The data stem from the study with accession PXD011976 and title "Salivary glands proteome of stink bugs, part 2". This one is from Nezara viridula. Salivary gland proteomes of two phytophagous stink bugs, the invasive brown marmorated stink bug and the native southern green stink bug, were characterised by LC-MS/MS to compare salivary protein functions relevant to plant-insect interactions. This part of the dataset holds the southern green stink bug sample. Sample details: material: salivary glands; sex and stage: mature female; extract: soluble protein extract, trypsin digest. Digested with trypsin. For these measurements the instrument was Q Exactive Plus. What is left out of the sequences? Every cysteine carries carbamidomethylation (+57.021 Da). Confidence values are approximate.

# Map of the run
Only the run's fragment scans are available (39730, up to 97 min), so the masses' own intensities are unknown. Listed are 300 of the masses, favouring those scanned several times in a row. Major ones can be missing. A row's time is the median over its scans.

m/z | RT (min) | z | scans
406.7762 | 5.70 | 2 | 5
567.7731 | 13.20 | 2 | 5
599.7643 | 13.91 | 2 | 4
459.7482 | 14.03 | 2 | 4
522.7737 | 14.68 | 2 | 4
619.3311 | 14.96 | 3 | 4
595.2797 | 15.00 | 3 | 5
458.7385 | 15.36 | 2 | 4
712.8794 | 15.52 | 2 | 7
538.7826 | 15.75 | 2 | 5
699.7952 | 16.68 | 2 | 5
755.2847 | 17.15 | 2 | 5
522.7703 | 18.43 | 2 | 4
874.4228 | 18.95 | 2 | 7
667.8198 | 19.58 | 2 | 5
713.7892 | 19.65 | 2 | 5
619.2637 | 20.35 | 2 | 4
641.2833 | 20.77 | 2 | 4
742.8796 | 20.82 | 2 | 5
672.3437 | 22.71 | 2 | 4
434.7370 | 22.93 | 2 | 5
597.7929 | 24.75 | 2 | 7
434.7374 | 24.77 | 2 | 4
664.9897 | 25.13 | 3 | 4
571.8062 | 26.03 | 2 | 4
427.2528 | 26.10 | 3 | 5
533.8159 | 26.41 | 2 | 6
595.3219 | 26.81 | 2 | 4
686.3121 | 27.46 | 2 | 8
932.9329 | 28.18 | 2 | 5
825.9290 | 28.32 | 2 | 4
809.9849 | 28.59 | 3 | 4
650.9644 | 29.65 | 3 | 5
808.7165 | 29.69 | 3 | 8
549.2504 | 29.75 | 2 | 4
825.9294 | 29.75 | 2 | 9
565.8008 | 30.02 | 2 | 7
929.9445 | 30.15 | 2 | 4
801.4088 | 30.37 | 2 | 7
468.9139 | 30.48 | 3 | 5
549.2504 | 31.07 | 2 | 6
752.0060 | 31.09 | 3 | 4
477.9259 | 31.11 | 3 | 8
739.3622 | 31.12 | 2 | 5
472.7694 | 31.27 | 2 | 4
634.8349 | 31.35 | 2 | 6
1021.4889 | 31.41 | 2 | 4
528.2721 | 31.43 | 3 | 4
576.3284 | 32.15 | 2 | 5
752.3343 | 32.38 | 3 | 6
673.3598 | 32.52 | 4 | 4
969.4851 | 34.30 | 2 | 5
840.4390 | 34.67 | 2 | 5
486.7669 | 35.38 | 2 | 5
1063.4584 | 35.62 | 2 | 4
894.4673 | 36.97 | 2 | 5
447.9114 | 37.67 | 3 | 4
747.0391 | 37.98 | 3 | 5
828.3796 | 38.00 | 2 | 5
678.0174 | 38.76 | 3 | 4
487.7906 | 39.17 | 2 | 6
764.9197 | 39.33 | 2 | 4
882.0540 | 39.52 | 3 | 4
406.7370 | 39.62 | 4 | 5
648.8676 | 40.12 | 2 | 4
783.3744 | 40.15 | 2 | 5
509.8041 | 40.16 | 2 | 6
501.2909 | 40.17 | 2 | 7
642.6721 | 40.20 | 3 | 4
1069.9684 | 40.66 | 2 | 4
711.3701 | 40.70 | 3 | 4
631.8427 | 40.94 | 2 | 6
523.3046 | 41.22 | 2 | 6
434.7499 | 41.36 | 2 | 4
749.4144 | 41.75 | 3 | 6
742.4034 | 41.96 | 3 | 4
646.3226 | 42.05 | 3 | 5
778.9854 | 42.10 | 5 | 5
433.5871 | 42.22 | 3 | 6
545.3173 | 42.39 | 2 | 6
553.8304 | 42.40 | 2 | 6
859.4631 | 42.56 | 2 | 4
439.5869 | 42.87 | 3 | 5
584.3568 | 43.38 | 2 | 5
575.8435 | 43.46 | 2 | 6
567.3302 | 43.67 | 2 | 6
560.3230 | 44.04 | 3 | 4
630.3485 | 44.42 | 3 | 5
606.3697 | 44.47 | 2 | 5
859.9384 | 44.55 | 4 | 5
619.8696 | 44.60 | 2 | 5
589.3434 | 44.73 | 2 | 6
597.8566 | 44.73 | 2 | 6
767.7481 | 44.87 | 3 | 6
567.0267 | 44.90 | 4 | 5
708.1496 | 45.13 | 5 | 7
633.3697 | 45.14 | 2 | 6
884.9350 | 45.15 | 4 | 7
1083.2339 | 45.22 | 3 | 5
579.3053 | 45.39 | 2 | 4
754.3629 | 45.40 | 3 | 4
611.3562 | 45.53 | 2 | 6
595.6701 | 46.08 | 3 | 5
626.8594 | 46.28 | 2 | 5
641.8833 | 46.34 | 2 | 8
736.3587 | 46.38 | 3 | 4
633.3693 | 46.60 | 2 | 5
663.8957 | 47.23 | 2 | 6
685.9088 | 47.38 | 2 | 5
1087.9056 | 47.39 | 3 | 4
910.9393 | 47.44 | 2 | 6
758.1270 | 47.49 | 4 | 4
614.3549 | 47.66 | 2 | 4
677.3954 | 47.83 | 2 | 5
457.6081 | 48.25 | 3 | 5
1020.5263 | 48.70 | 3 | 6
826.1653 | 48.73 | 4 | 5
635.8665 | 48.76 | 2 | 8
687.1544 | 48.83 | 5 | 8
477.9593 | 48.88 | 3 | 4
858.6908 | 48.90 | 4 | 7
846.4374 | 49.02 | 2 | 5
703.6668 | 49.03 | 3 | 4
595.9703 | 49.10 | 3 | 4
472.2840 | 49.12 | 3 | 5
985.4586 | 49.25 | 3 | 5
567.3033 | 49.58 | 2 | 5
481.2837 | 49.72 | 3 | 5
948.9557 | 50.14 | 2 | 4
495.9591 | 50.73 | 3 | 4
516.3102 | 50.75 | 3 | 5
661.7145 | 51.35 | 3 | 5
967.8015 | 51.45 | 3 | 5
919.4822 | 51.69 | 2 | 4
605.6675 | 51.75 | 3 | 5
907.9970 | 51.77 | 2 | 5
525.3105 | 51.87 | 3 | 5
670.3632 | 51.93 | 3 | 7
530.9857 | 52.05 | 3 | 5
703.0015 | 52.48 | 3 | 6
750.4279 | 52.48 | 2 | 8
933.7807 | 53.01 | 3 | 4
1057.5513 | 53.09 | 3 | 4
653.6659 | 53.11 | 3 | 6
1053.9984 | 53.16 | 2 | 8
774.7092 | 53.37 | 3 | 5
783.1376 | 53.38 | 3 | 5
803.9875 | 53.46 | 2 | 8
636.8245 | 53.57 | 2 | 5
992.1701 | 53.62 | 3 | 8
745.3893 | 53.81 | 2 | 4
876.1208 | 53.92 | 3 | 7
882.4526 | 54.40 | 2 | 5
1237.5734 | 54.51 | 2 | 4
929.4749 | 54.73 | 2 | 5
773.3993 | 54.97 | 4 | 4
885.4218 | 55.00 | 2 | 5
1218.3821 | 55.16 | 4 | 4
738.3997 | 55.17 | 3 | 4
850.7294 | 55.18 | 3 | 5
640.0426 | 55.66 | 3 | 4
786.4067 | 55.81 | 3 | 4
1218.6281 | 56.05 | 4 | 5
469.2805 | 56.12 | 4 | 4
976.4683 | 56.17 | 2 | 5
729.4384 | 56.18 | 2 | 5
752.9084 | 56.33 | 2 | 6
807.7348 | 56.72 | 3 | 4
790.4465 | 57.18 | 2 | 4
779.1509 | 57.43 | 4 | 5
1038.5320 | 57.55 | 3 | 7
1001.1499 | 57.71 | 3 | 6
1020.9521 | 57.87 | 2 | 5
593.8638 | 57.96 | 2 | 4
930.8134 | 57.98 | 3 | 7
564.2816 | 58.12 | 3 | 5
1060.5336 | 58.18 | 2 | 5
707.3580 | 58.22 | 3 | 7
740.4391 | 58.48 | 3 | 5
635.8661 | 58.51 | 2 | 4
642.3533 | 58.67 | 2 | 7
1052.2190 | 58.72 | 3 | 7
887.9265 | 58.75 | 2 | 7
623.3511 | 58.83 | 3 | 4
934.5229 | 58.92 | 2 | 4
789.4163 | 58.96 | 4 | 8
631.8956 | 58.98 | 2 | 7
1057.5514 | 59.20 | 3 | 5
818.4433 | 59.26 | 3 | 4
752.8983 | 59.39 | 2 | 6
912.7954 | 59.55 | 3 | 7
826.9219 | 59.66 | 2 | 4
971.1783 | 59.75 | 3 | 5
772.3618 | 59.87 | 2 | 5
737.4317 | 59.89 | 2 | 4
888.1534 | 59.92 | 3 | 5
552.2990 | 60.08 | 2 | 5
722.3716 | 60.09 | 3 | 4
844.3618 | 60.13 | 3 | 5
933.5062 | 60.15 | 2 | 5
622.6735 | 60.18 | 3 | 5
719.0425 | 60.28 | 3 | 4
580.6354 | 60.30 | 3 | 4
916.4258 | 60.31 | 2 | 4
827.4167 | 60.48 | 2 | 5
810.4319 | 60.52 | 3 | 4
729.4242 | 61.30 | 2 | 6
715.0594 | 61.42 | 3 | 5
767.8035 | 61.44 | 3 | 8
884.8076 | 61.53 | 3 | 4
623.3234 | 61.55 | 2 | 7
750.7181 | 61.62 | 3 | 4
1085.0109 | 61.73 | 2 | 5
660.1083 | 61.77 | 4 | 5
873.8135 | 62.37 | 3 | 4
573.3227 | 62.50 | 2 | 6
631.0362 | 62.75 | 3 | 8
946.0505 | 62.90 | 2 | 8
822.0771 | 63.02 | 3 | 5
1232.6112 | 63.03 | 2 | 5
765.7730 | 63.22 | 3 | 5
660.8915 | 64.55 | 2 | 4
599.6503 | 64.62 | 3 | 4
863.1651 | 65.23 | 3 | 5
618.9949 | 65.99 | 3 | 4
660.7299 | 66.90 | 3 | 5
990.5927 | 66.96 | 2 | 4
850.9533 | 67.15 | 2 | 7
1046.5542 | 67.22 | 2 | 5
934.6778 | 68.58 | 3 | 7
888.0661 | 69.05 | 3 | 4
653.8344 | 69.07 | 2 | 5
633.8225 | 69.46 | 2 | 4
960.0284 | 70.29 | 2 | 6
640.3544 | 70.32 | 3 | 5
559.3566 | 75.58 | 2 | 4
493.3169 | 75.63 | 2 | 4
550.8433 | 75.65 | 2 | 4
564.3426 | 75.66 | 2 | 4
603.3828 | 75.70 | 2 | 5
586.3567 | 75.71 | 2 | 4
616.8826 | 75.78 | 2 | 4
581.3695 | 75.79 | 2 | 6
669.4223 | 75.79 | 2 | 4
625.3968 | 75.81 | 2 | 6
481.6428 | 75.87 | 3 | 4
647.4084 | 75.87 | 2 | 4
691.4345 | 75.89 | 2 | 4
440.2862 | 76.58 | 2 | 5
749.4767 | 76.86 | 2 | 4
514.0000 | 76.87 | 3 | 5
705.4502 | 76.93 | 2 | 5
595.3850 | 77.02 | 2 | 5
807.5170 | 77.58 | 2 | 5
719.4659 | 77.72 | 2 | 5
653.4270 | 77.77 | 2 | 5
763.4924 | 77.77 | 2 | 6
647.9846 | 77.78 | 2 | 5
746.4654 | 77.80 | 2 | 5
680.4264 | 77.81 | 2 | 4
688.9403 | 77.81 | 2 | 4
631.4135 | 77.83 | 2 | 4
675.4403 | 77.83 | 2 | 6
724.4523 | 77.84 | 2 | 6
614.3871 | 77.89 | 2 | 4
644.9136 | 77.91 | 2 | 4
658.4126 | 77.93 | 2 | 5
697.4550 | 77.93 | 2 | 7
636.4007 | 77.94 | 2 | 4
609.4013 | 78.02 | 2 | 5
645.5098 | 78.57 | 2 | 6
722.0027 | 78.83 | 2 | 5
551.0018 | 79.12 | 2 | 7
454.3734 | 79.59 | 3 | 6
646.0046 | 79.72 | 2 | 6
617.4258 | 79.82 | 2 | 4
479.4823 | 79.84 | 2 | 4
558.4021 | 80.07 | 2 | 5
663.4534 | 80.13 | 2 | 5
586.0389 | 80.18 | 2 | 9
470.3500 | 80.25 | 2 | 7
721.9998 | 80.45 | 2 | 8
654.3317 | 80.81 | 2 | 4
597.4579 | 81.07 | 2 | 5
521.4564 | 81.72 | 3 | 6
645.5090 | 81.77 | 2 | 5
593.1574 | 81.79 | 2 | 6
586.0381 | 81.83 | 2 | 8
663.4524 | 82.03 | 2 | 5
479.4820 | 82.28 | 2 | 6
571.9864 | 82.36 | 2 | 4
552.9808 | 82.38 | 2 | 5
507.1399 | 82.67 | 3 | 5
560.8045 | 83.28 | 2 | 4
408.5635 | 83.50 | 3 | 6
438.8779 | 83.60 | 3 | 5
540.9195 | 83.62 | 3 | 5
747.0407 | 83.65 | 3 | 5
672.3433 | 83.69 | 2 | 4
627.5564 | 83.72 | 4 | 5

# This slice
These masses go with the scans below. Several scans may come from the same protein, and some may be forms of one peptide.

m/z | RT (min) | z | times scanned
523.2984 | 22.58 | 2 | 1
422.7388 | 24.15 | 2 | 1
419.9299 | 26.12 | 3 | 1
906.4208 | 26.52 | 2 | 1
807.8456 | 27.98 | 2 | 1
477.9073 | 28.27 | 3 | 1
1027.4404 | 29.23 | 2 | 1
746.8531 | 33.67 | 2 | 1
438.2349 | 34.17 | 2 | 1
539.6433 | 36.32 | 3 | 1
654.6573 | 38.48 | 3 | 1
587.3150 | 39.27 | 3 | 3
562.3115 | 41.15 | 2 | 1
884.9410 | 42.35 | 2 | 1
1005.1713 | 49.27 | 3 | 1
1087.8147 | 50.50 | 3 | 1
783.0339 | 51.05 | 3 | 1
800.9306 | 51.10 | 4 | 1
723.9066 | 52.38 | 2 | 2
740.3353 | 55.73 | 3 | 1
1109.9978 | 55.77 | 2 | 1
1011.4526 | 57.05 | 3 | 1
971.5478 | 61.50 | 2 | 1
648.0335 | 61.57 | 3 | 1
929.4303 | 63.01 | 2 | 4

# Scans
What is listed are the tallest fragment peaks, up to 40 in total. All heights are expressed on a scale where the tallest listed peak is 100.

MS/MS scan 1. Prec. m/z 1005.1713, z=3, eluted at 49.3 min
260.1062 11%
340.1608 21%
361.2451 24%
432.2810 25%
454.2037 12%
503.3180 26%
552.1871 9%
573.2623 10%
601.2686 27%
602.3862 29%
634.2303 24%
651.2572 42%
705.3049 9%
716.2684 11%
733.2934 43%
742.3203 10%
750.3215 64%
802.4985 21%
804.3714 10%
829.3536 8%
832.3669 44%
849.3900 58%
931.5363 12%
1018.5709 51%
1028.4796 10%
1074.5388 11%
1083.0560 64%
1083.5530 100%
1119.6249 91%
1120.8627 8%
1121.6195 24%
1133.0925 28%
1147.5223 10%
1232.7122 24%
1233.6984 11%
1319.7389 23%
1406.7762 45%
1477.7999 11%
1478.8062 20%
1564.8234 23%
Ranked matches:
- VCYNNVVPNQNFSASSITSESIVAATLK, probability 99%
From: Uncharacterized protein (NEZAVI_LOCUS11714, A0A9P0HJH1)
Annotation: {"260.11": "b2+", "340.16": "int(PNQ)", "361.25": "y3+", "432.28": "y4+", "454.20": "int(PNQN)", "503.32": "y5+", "552.19": "int(CYNN)", "601.27": "int(PNQNF)", "602.39": "y6+", "634.23": "b5-NH3+", "651.26": "b5+", "733.29": "b6-NH3+", "750.32": "b6+", "802.50": "y8+", "832.37": "b7-NH3+", "849.39": "b7+", "931.54": "y9+", "1018.57": "y10+", "1074.54": "y21-NH3++", "1083.06": "y21++", "1083.55": "y21++ isotope", "1119.62": "y11+", "1232.71": "y12+", "1319.74": "y13+", "1406.78": "y14+", "1477.80": "y15+", "1564.82": "y16+"}

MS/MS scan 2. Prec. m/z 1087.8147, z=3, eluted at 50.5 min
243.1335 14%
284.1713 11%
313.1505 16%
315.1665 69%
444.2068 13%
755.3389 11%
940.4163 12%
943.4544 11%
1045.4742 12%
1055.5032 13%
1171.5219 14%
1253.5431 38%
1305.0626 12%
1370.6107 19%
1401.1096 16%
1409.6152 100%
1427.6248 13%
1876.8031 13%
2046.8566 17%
Ranked matches:
- SNLEPNTPEAYAVQDFDAEDEYNAFFHK, probability 60%
- other, probability 40%
From: Exportin-5 (NEZAVI_LOCUS1233, A0A9P0E1E7), if the peptide is right
Annotation: {"243.13": "int(LE)", "284.17": "y2+", "313.15": "int(PNT)", "315.17": "b3+", "444.21": "b4+", "1055.50": "y8+", "1253.54": "y21++", "1370.61": "y11+", "1401.11": "y24-NH3++", "1409.62": "y24++"}

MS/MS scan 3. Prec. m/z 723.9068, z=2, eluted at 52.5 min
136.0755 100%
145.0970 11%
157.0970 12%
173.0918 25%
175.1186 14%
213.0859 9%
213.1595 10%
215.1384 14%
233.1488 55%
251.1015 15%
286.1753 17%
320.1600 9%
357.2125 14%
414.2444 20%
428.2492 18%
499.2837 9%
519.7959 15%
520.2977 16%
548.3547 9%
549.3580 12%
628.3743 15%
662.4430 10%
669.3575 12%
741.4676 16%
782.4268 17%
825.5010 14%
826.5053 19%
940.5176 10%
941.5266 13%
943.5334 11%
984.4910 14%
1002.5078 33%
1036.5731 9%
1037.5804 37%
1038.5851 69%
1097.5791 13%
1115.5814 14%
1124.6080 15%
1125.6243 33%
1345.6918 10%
Ranked matches:
- TALAAATSLSDLVIT, probability 99%
From: Uncharacterized protein (NEZAVI_LOCUS11714, A0A9P0HJH1)
Annotation: {"145.10": "a2+", "173.09": "b2+", "215.14": "y2-H2O+", "233.15": "y2+", "286.18": "b3+", "357.21": "b4+", "428.25": "b5+", "499.28": "b6+", "669.36": "b8-H2O+", "984.49": "b11-H2O+", "1002.51": "b11+", "1097.58": "b12-H2O+", "1115.58": "b12+"}

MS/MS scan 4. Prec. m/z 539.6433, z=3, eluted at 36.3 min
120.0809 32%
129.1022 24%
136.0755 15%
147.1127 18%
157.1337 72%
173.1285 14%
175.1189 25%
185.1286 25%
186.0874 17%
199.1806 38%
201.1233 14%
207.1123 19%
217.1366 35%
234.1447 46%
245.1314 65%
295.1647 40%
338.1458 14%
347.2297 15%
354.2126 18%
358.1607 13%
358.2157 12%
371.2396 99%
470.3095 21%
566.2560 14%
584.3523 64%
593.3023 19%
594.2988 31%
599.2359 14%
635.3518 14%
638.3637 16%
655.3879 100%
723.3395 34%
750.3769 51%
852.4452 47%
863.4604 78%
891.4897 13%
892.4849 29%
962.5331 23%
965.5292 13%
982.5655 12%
Ranked matches:
- ALAEHIDLVANVPVR, probability 99%
From: Uncharacterized protein (NEZAVI_LOCUS11714, A0A9P0HJH1)
Annotation: {"157.13": "a2+", "175.12": "y1+", "185.13": "b2+", "186.09": "int(AN)", "338.15": "int(AEH)", "354.21": "y3-NH3+", "371.24": "y3+", "470.31": "y4+", "584.35": "y5+", "635.35": "b6+", "638.36": "y6-NH3+", "655.39": "y6+", "750.38": "b7+", "863.46": "b8+", "962.53": "b9+", "982.57": "y9+"}

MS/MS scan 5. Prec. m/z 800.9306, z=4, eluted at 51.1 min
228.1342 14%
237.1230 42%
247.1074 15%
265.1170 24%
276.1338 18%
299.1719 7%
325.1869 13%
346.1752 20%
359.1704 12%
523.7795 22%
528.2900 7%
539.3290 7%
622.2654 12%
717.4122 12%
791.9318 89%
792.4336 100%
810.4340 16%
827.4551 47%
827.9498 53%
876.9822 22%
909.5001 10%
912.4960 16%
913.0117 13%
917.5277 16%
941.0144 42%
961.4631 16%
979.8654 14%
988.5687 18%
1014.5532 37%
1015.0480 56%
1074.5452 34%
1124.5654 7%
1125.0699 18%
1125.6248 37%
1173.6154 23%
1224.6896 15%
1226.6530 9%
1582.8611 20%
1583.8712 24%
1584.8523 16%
Ranked matches:
- YTVEEKPNIVFGAVAPNFVHATVTENLLK, probability 99%
From: Uncharacterized protein (NEZAVI_LOCUS11714, A0A9P0HJH1)
Annotation: {"228.13": "int(NI)", "237.12": "a2+", "247.11": "b2-H2O+", "265.12": "b2+", "276.13": "int(FGA)", "299.17": "int(GAVA)", "325.19": "int(PNI)", "346.18": "b3-H2O+", "359.17": "int(PNF)", "528.29": "y14+++", "622.27": "b5+", "717.41": "y6+", "791.93": "y14++", "792.43": "y14++ isotope", "827.46": "y15++", "827.95": "y15++ isotope", "876.98": "y16++", "912.50": "y17++", "917.53": "y8+", "941.01": "y18++", "961.46": "b8+", "988.57": "y9+", "1014.55": "y19++", "1015.05": "y19++ isotope", "1074.55": "b9+", "1125.62": "y10+", "1173.62": "b10+", "1224.69": "y11+", "1582.86": "y14+", "1583.87": "y14+ isotope"}

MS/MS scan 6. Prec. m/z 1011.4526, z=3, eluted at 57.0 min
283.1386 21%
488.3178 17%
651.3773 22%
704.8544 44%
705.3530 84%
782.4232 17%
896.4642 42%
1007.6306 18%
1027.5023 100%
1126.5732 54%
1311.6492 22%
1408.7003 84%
Ranked matches:
- ALYTFN(deam)GTQCGYCSPGQVMNMYSLLR, probability 85%
- other, probability 15%
From: Uncharacterized protein (NEZAVI_LOCUS11714, A0A9P0HJH1)
Annotation: {"283.14": "int(PGQ)", "488.32": "y4+", "651.38": "y5+", "704.85": "y12++", "782.42": "y6+", "896.46": "y7+", "1027.50": "y8+", "1126.57": "y9+", "1311.65": "y11+", "1408.70": "y12+"}

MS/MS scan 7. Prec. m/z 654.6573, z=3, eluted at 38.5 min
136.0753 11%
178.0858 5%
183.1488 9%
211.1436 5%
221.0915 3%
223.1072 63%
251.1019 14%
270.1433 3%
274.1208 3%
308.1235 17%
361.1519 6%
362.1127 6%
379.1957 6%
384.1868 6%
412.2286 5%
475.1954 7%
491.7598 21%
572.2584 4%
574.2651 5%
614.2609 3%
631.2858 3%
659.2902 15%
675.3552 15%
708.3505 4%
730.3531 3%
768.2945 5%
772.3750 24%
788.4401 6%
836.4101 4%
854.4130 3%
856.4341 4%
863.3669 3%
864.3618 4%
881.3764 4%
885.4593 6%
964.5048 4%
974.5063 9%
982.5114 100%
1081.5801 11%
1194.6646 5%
Ranked matches:
- SYGVNSCLVPILSCHGAK, probability 99%
From: Uncharacterized protein (NEZAVI_LOCUS11714, A0A9P0HJH1)
Annotation: {"136.08": "immonium Y", "183.15": "int(PI-CO)", "211.14": "int(PI)", "221.09": "int(YG)", "223.11": "a2+", "251.10": "b2+", "274.12": "int(CL)", "308.12": "b3+", "361.15": "int(SCL)", "362.11": "int(NSC)", "412.23": "y4+", "475.20": "int(NSCL)", "491.76": "y9++", "572.26": "y5+", "659.29": "y6+", "708.35": "int(PILSCH)", "768.29": "b7+", "772.38": "y7+", "856.43": "y16++", "863.37": "b8-H2O+", "864.36": "b8-NH3+", "881.38": "b8+", "885.46": "y8+", "964.50": "y9-H2O+", "982.51": "y9+", "1081.58": "y10+", "1194.66": "y11+"}

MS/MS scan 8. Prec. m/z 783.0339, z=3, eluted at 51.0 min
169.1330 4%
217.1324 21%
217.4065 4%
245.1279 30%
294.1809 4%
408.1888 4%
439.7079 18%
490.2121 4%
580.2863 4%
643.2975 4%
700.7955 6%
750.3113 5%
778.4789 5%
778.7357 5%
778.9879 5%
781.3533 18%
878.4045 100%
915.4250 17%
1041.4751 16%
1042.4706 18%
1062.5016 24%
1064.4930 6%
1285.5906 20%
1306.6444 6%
Ranked matches:
- KNAGVSN(deam)GWFPFYPPCTFEK, probability 70%
- KN(deam)AGVSNGWFPFYPPCTFEK, probability 15%
Same sequence; the site is what is uncertain.
From: Uncharacterized protein (NEZAVI_LOCUS11714, A0A9P0HJH1)
Annotation (best match): {"217.13": "int(FP-CO)", "245.13": "int(FP)", "408.19": "int(PFY)", "439.71": "y7++", "580.29": "b11++", "643.30": "y10++", "781.35": "y6+", "878.40": "y7+", "915.43": "b9+", "1041.48": "y8+", "1042.47": "y8+ isotope", "1062.50": "b10+", "1285.59": "y10+", "1306.64": "b12+"}

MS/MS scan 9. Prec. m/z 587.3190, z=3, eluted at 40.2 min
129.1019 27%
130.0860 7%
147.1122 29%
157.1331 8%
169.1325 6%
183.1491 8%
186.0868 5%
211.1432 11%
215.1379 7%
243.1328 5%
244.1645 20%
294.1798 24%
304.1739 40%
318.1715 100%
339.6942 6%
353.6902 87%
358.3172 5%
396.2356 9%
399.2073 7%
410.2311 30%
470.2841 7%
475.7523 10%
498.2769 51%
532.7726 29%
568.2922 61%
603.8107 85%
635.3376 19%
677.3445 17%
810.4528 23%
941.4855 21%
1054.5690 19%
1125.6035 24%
Ranked matches:
- RQNVHALMNAAFLFK, probability 99%
From: Uncharacterized protein (NEZAVI_LOCUS11714, A0A9P0HJH1)
Annotation: {"129.10": "y1-H2O+", "130.09": "y1-NH3+", "147.11": "y1+", "186.09": "int(NA)", "294.18": "y2+", "318.17": "b5++", "353.69": "b6++", "399.21": "b3+", "410.23": "b7++", "470.28": "a4+", "475.75": "b8++", "498.28": "b4+", "532.77": "b9++", "568.29": "b10++", "603.81": "b11++", "635.34": "b5+", "677.34": "b12++", "810.45": "y7+", "941.49": "y8+", "1054.57": "y9+", "1125.60": "y10+"}

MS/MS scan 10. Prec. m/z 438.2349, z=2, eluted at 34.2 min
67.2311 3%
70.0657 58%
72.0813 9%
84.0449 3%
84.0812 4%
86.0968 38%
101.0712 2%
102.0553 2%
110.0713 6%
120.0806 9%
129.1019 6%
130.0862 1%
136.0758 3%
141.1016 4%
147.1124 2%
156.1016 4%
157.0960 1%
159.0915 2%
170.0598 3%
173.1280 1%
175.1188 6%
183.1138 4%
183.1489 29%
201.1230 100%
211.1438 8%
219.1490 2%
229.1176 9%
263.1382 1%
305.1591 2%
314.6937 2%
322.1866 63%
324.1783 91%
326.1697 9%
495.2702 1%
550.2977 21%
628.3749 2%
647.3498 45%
Ranked matches:
- DIPIDFR, probability 85%
- other, probability 15%
From: Uncharacterized protein (NEZAVI_LOCUS11714, A0A9P0HJH1)
Annotation: {"70.07": "immonium P", "86.10": "immonium L/I", "120.08": "immonium F", "175.12": "y1+", "183.15": "int(IP-CO)", "201.12": "a2+", "211.14": "int(IP)", "229.12": "b2+", "305.16": "y2-NH3+", "322.19": "y2+", "324.18": "y5++", "326.17": "b3+", "550.30": "y4+", "647.35": "y5+"}

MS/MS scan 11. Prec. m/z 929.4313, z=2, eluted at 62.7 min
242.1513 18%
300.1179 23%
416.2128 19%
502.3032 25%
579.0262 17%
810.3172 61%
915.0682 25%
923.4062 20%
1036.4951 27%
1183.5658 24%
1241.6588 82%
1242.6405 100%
Ranked matches:
- DFPSDLFLLMETCGGR, probability 90%
From: Uncharacterized protein (NEZAVI_LOCUS11714, A0A9P0HJH1)
Annotation: {"300.12": "int(PSD)", "810.32": "y7+", "923.41": "y8+", "1036.50": "y9+", "1183.57": "y10+"}

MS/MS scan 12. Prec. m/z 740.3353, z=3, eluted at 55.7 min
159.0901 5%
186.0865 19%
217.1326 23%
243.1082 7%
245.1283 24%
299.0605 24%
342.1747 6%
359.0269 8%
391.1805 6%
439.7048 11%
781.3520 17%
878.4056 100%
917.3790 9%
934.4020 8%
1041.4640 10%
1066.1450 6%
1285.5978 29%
Ranked matches:
- NAGVSN(deam)GWFPFYPPCTFEK, probability 90%
From: Uncharacterized protein (NEZAVI_LOCUS11714, A0A9P0HJH1)
Annotation: {"159.09": "immonium W", "186.09": "b2+", "217.13": "int(FP-CO)", "243.11": "b3+", "245.13": "int(FP)", "342.17": "b4+", "391.18": "y6++", "439.70": "y7++", "781.35": "y6+", "878.41": "y7+", "917.38": "b9-NH3+", "934.40": "b9+", "1041.46": "y8+", "1285.60": "y10+"}

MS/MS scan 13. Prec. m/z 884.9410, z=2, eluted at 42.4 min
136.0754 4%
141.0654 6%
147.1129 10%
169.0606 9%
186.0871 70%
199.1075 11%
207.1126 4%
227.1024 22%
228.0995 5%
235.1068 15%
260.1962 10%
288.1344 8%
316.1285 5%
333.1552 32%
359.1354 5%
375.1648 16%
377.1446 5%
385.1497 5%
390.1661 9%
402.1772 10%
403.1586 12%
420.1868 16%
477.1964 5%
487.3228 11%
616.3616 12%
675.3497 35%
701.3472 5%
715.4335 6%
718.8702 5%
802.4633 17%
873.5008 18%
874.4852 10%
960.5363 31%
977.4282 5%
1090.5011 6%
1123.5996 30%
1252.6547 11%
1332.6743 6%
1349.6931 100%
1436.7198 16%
Ranked matches:
- ANFSPEYSASVENILK, probability 99%
From: Uncharacterized protein (NEZAVI_LOCUS11714, A0A9P0HJH1)
Annotation: {"136.08": "immonium Y", "147.11": "y1+", "169.06": "b2-NH3+", "186.09": "b2+", "199.11": "int(PE-CO)", "207.11": "int(FS-CO)", "227.10": "int(PE)", "235.11": "int(FS)", "260.20": "y2+", "316.13": "b3-NH3+", "333.16": "b3+", "390.17": "int(PEY)", "402.18": "b4-H2O+", "403.16": "b4-NH3+", "420.19": "b4+", "477.20": "int(SPEY)", "487.32": "y4+", "616.36": "y5+", "675.35": "y12++", "715.43": "y6+", "718.87": "y13++", "802.46": "y7+", "873.50": "y8+", "960.54": "y9+", "1123.60": "y10+", "1332.67": "y12-NH3+", "1349.69": "y12+", "1436.72": "y13+"}

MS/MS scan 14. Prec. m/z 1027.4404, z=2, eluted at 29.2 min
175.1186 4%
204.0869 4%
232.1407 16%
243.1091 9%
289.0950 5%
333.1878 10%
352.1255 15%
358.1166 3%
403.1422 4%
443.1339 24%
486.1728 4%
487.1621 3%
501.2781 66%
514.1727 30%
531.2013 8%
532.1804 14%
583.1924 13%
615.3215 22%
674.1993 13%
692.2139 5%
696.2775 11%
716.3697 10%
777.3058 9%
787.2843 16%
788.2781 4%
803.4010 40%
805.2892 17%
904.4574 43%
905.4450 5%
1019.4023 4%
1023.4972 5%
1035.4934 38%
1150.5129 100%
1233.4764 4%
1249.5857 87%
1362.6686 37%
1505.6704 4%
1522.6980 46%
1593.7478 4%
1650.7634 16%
Ranked matches:
- EGGCGACIVDMTSTNPATGR, probability 99%
From: Uncharacterized protein (NEZAVI_LOCUS11714, A0A9P0HJH1)
Annotation: {"175.12": "y1+", "232.14": "y2+", "289.10": "int(CGA)", "333.19": "y3+", "443.13": "b5-H2O+", "501.28": "y5+", "514.17": "b6-H2O+", "532.18": "b6+", "615.32": "y6+", "674.20": "b7-H2O+", "692.21": "b7+", "716.37": "y7+", "777.31": "a8+", "787.28": "b8-H2O+", "803.40": "y8+", "805.29": "b8+", "904.46": "y9+", "1019.40": "b10+", "1035.49": "y10+", "1150.51": "y11+", "1233.48": "b12-H2O+", "1249.59": "y12+", "1362.67": "y13+", "1505.67": "y14-NH3+", "1522.70": "y14+", "1593.75": "y15+", "1650.76": "y16+"}

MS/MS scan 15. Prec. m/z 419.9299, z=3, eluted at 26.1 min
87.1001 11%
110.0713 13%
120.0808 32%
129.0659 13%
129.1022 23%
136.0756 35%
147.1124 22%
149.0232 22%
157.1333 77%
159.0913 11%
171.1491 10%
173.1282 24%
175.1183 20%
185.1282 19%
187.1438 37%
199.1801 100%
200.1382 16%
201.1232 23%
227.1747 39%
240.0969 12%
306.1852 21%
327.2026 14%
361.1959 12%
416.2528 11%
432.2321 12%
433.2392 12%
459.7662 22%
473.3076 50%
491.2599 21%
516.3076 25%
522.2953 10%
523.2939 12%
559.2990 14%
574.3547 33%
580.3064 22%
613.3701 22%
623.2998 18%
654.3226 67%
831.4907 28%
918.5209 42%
Ranked matches:
- LLLSGSITPTKK, probability 99%
From: Uncharacterized protein (NEZAVI_LOCUS11714, A0A9P0HJH1)
Annotation: {"129.10": "y1-H2O+", "147.11": "y1+", "199.18": "a2+", "227.17": "b2+", "327.20": "int(PTK)", "416.25": "y8++", "459.77": "y9++", "473.31": "y4+", "516.31": "y10++", "574.35": "y5+", "831.49": "y8+", "918.52": "y9+"}

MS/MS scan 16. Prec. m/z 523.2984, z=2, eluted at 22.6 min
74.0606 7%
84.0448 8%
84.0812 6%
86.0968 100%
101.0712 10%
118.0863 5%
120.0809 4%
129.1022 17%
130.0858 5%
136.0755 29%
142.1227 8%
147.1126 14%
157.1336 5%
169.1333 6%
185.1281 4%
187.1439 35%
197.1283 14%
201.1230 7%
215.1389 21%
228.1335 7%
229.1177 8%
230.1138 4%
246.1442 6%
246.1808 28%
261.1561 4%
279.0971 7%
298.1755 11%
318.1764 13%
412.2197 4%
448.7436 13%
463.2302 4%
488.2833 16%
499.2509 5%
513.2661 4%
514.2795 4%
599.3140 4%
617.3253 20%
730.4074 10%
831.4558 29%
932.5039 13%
Ranked matches:
- ITTIEGIGNK, probability 99%
From: Uncharacterized protein (NEZAVI_LOCUS11714, A0A9P0HJH1)
Annotation: {"74.06": "immonium T", "84.04": "immonium E-H2O", "84.08": "immonium K-NH3", "86.10": "immonium L/I", "129.10": "y1-H2O+", "130.09": "y1-NH3+", "147.11": "y1+", "187.14": "a2+", "197.13": "b2-H2O+", "215.14": "b2+", "228.13": "int(GIG)", "261.16": "y2+", "298.18": "b3-H2O+", "318.18": "y3+", "488.28": "y5+", "599.31": "y6-H2O+", "617.33": "y6+", "730.41": "y7+", "831.46": "y8+", "932.50": "y9+"}

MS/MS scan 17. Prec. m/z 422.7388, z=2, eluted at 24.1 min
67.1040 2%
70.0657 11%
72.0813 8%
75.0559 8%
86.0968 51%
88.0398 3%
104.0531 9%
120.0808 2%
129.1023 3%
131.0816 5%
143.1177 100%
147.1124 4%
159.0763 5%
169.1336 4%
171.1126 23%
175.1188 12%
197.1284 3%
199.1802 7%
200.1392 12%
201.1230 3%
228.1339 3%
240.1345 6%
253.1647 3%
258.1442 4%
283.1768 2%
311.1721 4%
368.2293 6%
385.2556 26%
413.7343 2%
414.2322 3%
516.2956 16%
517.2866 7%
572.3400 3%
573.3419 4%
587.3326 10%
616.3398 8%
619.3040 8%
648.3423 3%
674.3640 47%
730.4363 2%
Ranked matches:
- GISAMPIR, probability 99%
From: Uncharacterized protein (NEZAVI_LOCUS11714, A0A9P0HJH1)
Annotation: {"70.07": "immonium P", "86.10": "immonium L/I", "104.05": "immonium M", "131.08": "int(SA-CO)", "143.12": "a2+", "159.08": "int(SA)", "171.11": "b2+", "175.12": "y1+", "201.12": "int(IS)", "240.13": "b3-H2O+", "258.14": "b3+", "311.17": "b4-H2O+", "368.23": "y3-NH3+", "385.26": "y3+", "413.73": "precursor-H2O++", "414.23": "precursor-H2O++ isotope", "516.30": "y4+", "587.33": "y5+", "674.36": "y6+"}

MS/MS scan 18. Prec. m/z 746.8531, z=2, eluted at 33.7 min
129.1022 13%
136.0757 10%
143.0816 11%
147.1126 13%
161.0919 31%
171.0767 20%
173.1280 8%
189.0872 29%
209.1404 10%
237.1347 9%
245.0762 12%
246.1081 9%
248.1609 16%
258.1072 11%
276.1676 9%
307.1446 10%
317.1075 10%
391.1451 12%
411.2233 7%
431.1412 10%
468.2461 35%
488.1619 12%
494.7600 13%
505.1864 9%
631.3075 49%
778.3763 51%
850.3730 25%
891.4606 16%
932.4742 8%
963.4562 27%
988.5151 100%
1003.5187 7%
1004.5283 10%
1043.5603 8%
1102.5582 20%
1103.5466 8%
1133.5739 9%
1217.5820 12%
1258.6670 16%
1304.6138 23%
Ranked matches:
- TSSDNPLFYGYTK, probability 99%
From: Uncharacterized protein (NEZAVI_LOCUS11714, A0A9P0HJH1)
Annotation: {"129.10": "y1-H2O+", "136.08": "immonium Y", "147.11": "y1+", "161.09": "a2+", "171.08": "b2-H2O+", "189.09": "b2+", "248.16": "y2+", "258.11": "b3-H2O+", "317.11": "int(SDN)", "391.15": "b4+", "411.22": "y3+", "468.25": "y4+", "488.16": "b5-NH3+", "494.76": "y8++", "505.19": "b5+", "631.31": "y5+", "778.38": "y6+", "891.46": "y7+", "988.52": "y8+", "1102.56": "y9+", "1217.58": "y10+", "1304.61": "y11+"}

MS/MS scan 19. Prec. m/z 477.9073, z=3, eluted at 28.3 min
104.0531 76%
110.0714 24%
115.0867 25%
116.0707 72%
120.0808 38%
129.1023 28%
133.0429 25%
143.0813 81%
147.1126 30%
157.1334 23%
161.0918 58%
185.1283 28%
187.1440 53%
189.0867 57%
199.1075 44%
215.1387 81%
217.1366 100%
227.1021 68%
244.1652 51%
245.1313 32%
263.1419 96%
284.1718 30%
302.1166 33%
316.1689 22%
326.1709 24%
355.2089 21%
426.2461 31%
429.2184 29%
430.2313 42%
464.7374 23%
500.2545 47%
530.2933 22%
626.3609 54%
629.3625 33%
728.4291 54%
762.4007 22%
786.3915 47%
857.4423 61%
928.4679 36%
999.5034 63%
Ranked matches:
- STMIAAACSLAAHK, probability 99%
From: Uncharacterized protein (NEZAVI_LOCUS11714, A0A9P0HJH1)
Annotation: {"104.05": "immonium M", "110.07": "immonium H", "115.09": "int(AA-CO)", "129.10": "y1-H2O+", "133.04": "immonium C(cam)", "143.08": "int(AA)", "147.11": "y1+", "157.13": "int(IA-CO)", "161.09": "a2+", "185.13": "int(IA)", "189.09": "b2+", "217.14": "int(MI-CO)", "245.13": "int(MI)", "284.17": "y2+", "302.12": "b3-H2O+", "316.17": "int(MIA)", "355.21": "y3+", "426.25": "y4+", "429.22": "y8++", "464.74": "y9++", "500.25": "y10++", "626.36": "y6+", "786.39": "y7+", "928.47": "y9+", "999.50": "y10+"}

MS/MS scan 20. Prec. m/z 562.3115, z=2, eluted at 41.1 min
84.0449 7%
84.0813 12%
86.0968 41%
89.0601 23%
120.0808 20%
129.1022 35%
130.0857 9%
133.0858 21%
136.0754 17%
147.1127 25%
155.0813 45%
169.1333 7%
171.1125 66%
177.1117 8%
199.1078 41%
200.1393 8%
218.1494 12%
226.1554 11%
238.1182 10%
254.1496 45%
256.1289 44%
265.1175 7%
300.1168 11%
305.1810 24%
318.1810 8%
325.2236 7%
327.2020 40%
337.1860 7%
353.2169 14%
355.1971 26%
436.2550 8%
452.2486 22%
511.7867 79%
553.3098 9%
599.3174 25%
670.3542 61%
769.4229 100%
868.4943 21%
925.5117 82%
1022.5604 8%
Ranked matches:
- TPGVVAFFSAK, probability 99%
From: Uncharacterized protein (NEZAVI_LOCUS11714, A0A9P0HJH1)
Annotation: {"84.08": "immonium K-NH3", "120.08": "immonium F", "129.10": "y1-H2O+", "130.09": "y1-NH3+", "147.11": "y1+", "155.08": "int(PG)", "171.11": "a2+", "199.11": "b2+", "200.14": "y2-H2O+", "218.15": "y2+", "238.12": "b3-H2O+", "254.15": "int(PGV)", "256.13": "b3+", "305.18": "y3+", "318.18": "int(VAF)", "327.20": "a4+", "337.19": "b4-H2O+", "353.22": "int(PGVV)", "355.20": "b4+", "436.26": "b5-H2O+", "452.25": "y4+", "511.79": "y10++", "553.31": "precursor-H2O++", "599.32": "y5+", "670.35": "y6+", "769.42": "y7+", "868.49": "y8+", "925.51": "y9+", "1022.56": "y10+"}

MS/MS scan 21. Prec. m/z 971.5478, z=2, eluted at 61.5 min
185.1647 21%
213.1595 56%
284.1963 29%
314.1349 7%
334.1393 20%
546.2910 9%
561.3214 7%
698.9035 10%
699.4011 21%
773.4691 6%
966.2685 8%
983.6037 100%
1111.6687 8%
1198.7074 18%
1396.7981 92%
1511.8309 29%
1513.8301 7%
Ranked matches:
- VLAFDPTSQPIVLCLLR, probability 99%
From: Exportin-5 (NEZAVI_LOCUS1233, A0A9P0E1E7)
Annotation: {"185.16": "a2+", "213.16": "b2+", "284.20": "b3+", "314.13": "int(DPT)", "334.14": "int(AFD)", "546.29": "b5+", "561.32": "y4+", "698.90": "y12++", "773.47": "y6+", "983.60": "y8+", "1111.67": "y9+", "1198.71": "y10+", "1396.80": "y12+", "1511.83": "y13+"}

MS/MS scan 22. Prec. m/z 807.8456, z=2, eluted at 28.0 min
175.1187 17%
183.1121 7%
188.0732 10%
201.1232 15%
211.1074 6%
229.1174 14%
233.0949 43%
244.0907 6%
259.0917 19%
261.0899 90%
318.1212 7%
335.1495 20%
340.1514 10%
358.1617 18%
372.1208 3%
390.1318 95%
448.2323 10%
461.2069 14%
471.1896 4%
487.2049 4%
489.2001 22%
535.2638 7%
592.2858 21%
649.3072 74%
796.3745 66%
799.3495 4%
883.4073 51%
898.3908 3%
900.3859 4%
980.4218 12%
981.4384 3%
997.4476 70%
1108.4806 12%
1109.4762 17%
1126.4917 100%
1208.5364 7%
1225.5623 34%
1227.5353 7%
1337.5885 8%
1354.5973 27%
Ranked matches:
- MEEVENSFGGSICR, probability 99%
From: Uncharacterized protein (NEZAVI_LOCUS11714, A0A9P0HJH1)
Annotation: {"175.12": "y1+", "183.11": "int(SI-H2O)", "201.12": "int(SI)", "211.11": "int(EV-H2O)", "229.12": "int(EV)", "233.09": "a2+", "244.09": "int(EN)", "259.09": "int(EE)", "261.09": "b2+", "318.12": "y2-NH3+", "335.15": "y2+", "340.15": "int(EEV-H2O)", "358.16": "int(EEV)", "372.12": "b3-H2O+", "390.13": "b3+", "448.23": "y3+", "461.21": "a4+", "471.19": "b4-H2O+", "487.20": "int(EEVE)", "489.20": "b4+", "535.26": "y4+", "592.29": "y5+", "649.31": "y6+", "796.37": "y7+", "883.41": "y8+", "980.42": "y9-NH3+", "997.45": "y9+", "1108.48": "y10-H2O+", "1126.49": "y10+", "1208.54": "y11-NH3+", "1225.56": "y11+", "1354.60": "y12+"}

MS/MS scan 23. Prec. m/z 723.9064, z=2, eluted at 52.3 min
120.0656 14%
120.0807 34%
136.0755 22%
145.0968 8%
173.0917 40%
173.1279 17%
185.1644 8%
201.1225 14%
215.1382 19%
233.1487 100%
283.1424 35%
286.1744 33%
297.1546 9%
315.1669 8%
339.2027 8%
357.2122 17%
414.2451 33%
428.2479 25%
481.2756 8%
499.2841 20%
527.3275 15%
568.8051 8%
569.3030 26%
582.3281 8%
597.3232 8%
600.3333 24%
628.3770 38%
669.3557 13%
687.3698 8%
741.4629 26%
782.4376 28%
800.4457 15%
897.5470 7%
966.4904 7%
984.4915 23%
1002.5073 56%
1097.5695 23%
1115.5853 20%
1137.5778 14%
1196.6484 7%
The same precursor as scan 3 and at about the same time. The peaks in common include scan 3's b2+, b3+, b4+, b5+, b6+, b11+, b12+ and y2+.
Ranked matches:
- TALAAATSLSDLVIT, probability 99%
From: Uncharacterized protein (NEZAVI_LOCUS11714, A0A9P0HJH1)
Annotation: {"120.07": "y1+", "145.10": "a2+", "173.09": "b2+", "215.14": "y2-H2O+", "233.15": "y2+", "286.17": "b3+", "315.17": "int(AAAT)", "339.20": "b4-H2O+", "357.21": "b4+", "428.25": "b5+", "481.28": "b6-H2O+", "499.28": "b6+", "582.33": "b7-H2O+", "600.33": "b7+", "669.36": "b8-H2O+", "687.37": "b8+", "782.44": "b9-H2O+", "800.45": "b9+", "984.49": "b11-H2O+", "1002.51": "b11+", "1097.57": "b12-H2O+", "1115.59": "b12+", "1196.65": "b13-H2O+"}
Likely co-fragmented peptide: SLGADLQVVTGTEGVLTLPAAR (3+), giving b2+ 201.12, y4+ 414.25, y5+ 527.33, y6+ 628.38, y7+ 741.46, y9+ 897.55

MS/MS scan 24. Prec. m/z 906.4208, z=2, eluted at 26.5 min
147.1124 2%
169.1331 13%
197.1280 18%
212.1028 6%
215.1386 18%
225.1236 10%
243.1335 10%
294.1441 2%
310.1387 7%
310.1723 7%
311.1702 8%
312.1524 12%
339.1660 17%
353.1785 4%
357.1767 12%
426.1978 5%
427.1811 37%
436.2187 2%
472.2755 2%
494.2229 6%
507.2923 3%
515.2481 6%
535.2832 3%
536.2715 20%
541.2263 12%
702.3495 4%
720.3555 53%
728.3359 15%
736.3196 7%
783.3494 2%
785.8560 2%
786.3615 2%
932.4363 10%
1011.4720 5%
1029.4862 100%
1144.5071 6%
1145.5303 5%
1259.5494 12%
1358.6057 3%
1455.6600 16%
Ranked matches:
- EINPVDDPPDPSPEYK, probability 99%
From: Uncharacterized protein (NEZAVI_LOCUS11714, A0A9P0HJH1)
Annotation: {"147.11": "y1+", "169.13": "int(PV-CO)", "197.13": "int(PV)", "212.10": "int(NP)", "215.14": "a2+", "225.12": "b2-H2O+", "243.13": "b2+", "310.14": "int(DPP)", "310.17": "y2+", "311.17": "int(NPV)", "312.15": "int(PVD)", "339.17": "b3-H2O+", "357.18": "b3+", "426.20": "int(NPVD)", "427.18": "int(PVDD)", "436.22": "b4-H2O+", "494.22": "int(PPDPS)", "515.25": "y9++", "535.28": "b5-H2O+", "536.27": "y4+", "702.35": "y6-H2O+", "720.36": "y6+", "728.34": "y13++", "783.35": "b7+", "932.44": "y8+", "1011.47": "y9-H2O+", "1029.49": "y9+", "1144.51": "y10+", "1259.55": "y11+", "1358.61": "y12+", "1455.66": "y13+"}

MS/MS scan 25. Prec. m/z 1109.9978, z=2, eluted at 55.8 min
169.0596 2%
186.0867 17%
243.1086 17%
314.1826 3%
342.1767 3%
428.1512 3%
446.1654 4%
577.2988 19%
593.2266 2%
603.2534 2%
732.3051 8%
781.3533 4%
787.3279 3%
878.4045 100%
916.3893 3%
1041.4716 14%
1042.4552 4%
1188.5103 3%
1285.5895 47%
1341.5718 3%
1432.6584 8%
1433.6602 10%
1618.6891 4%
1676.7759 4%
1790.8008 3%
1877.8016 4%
Same neutral mass as scan 12, in a different charge state and at about the same time. The peaks in common include that scan's b2+, b3+, b4+, y6+, y7+, y8+ and y10+.
Ranked matches:
- NAGVSN(deam)GWFPFYPPCTFEK, probability 95%
From: Uncharacterized protein (NEZAVI_LOCUS11714, A0A9P0HJH1)
Annotation: {"169.06": "b2-NH3+", "186.09": "b2+", "243.11": "b3+", "314.18": "a4+", "342.18": "b4+", "446.17": "int(SN(deam)GW)", "732.31": "int(PPCTFE)", "781.35": "y6+", "787.33": "b8+", "878.40": "y7+", "916.39": "b9-H2O+", "1041.47": "y8+", "1285.59": "y10+", "1432.66": "y11+", "1433.66": "y11+ isotope", "1790.80": "y14+", "1877.80": "y15+"}

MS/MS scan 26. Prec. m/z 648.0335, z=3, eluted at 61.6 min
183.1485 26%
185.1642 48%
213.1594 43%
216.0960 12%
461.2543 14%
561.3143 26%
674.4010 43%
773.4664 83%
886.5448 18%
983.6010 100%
The same neutral mass as scan 21, at another charge and at about the same time. Recurring here: that scan's b2+, y4+, y6+ and y8+.
Ranked matches:
- VLAFDPTSQPIVLCLLR, probability 90%
From: Exportin-5 (NEZAVI_LOCUS1233, A0A9P0E1E7)
Annotation: {"185.16": "a2+", "213.16": "b2+", "216.10": "int(SQ)", "561.31": "y4+", "674.40": "y5+", "773.47": "y6+", "886.54": "y7+", "983.60": "y8+"}

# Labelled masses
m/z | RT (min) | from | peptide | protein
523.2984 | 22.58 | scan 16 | ITTIEGIGNK | Uncharacterized protein (A0A9P0HJH1)
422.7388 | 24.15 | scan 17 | GISAMPIR | Uncharacterized protein (A0A9P0HJH1)
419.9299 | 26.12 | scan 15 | LLLSGSITPTKK | Uncharacterized protein (A0A9P0HJH1)
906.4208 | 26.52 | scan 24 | EINPVDDPPDPSPEYK | Uncharacterized protein (A0A9P0HJH1)
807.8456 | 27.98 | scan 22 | MEEVENSFGGSICR | Uncharacterized protein (A0A9P0HJH1)
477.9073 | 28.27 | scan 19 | STMIAAACSLAAHK | Uncharacterized protein (A0A9P0HJH1)
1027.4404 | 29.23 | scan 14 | EGGCGACIVDMTSTNPATGR | Uncharacterized protein (A0A9P0HJH1)
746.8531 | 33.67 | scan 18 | TSSDNPLFYGYTK | Uncharacterized protein (A0A9P0HJH1)
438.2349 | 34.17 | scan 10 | DIPIDFR | Uncharacterized protein (A0A9P0HJH1)
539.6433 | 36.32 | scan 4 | ALAEHIDLVANVPVR | Uncharacterized protein (A0A9P0HJH1)
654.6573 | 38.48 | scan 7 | SYGVNSCLVPILSCHGAK | Uncharacterized protein (A0A9P0HJH1)
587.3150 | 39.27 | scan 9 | RQNVHALMNAAFLFK | Uncharacterized protein (A0A9P0HJH1)
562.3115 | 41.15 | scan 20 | TPGVVAFFSAK | Uncharacterized protein (A0A9P0HJH1)
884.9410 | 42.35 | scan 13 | ANFSPEYSASVENILK | Uncharacterized protein (A0A9P0HJH1)
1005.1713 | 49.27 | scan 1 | VCYNNVVPNQNFSASSITSESIVAATLK | Uncharacterized protein (A0A9P0HJH1)
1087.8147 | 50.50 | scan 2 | SNLEPNTPEAYAVQDFDAEDEYNAFFHK (uncertain) | Exportin-5 (A0A9P0E1E7), if the peptide is right
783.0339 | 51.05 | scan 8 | KNAGVSN(deam)GWFPFYPPCTFEK (site uncertain) | Uncharacterized protein (A0A9P0HJH1)
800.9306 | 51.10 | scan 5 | YTVEEKPNIVFGAVAPNFVHATVTENLLK | Uncharacterized protein (A0A9P0HJH1)
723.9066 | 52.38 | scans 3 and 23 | TALAAATSLSDLVIT | Uncharacterized protein (A0A9P0HJH1)
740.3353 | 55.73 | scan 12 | NAGVSN(deam)GWFPFYPPCTFEK | Uncharacterized protein (A0A9P0HJH1)
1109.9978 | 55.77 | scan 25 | NAGVSN(deam)GWFPFYPPCTFEK | Uncharacterized protein (A0A9P0HJH1)
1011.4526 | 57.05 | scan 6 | ALYTFN(deam)GTQCGYCSPGQVMNMYSLLR | Uncharacterized protein (A0A9P0HJH1)
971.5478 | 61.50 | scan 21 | VLAFDPTSQPIVLCLLR | Exportin-5 (A0A9P0E1E7)
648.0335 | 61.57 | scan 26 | VLAFDPTSQPIVLCLLR | Exportin-5 (A0A9P0E1E7)
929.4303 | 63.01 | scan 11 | DFPSDLFLLMETCGGR | Uncharacterized protein (A0A9P0HJH1)

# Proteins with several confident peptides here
- Scans 1, 3, 4, 5, 6, 7, 8, 9, 10, 11, 12, 13, 14, 15, 16, 17, 18, 19, 20, 22, 23, 24 and 25: 21 peptides of Uncharacterized protein (NEZAVI_LOCUS11714, A0A9P0HJH1). These scans cover residues 51-70, 73-100, 110-135, 142-155, 317-344, 361-376, 428-442, 449-477, 497-512, 618-628, 706-717, 798-811, 935-950, 978-985, 1043-1070, 1206-1212 and 1255-1289 of its 1289 residues.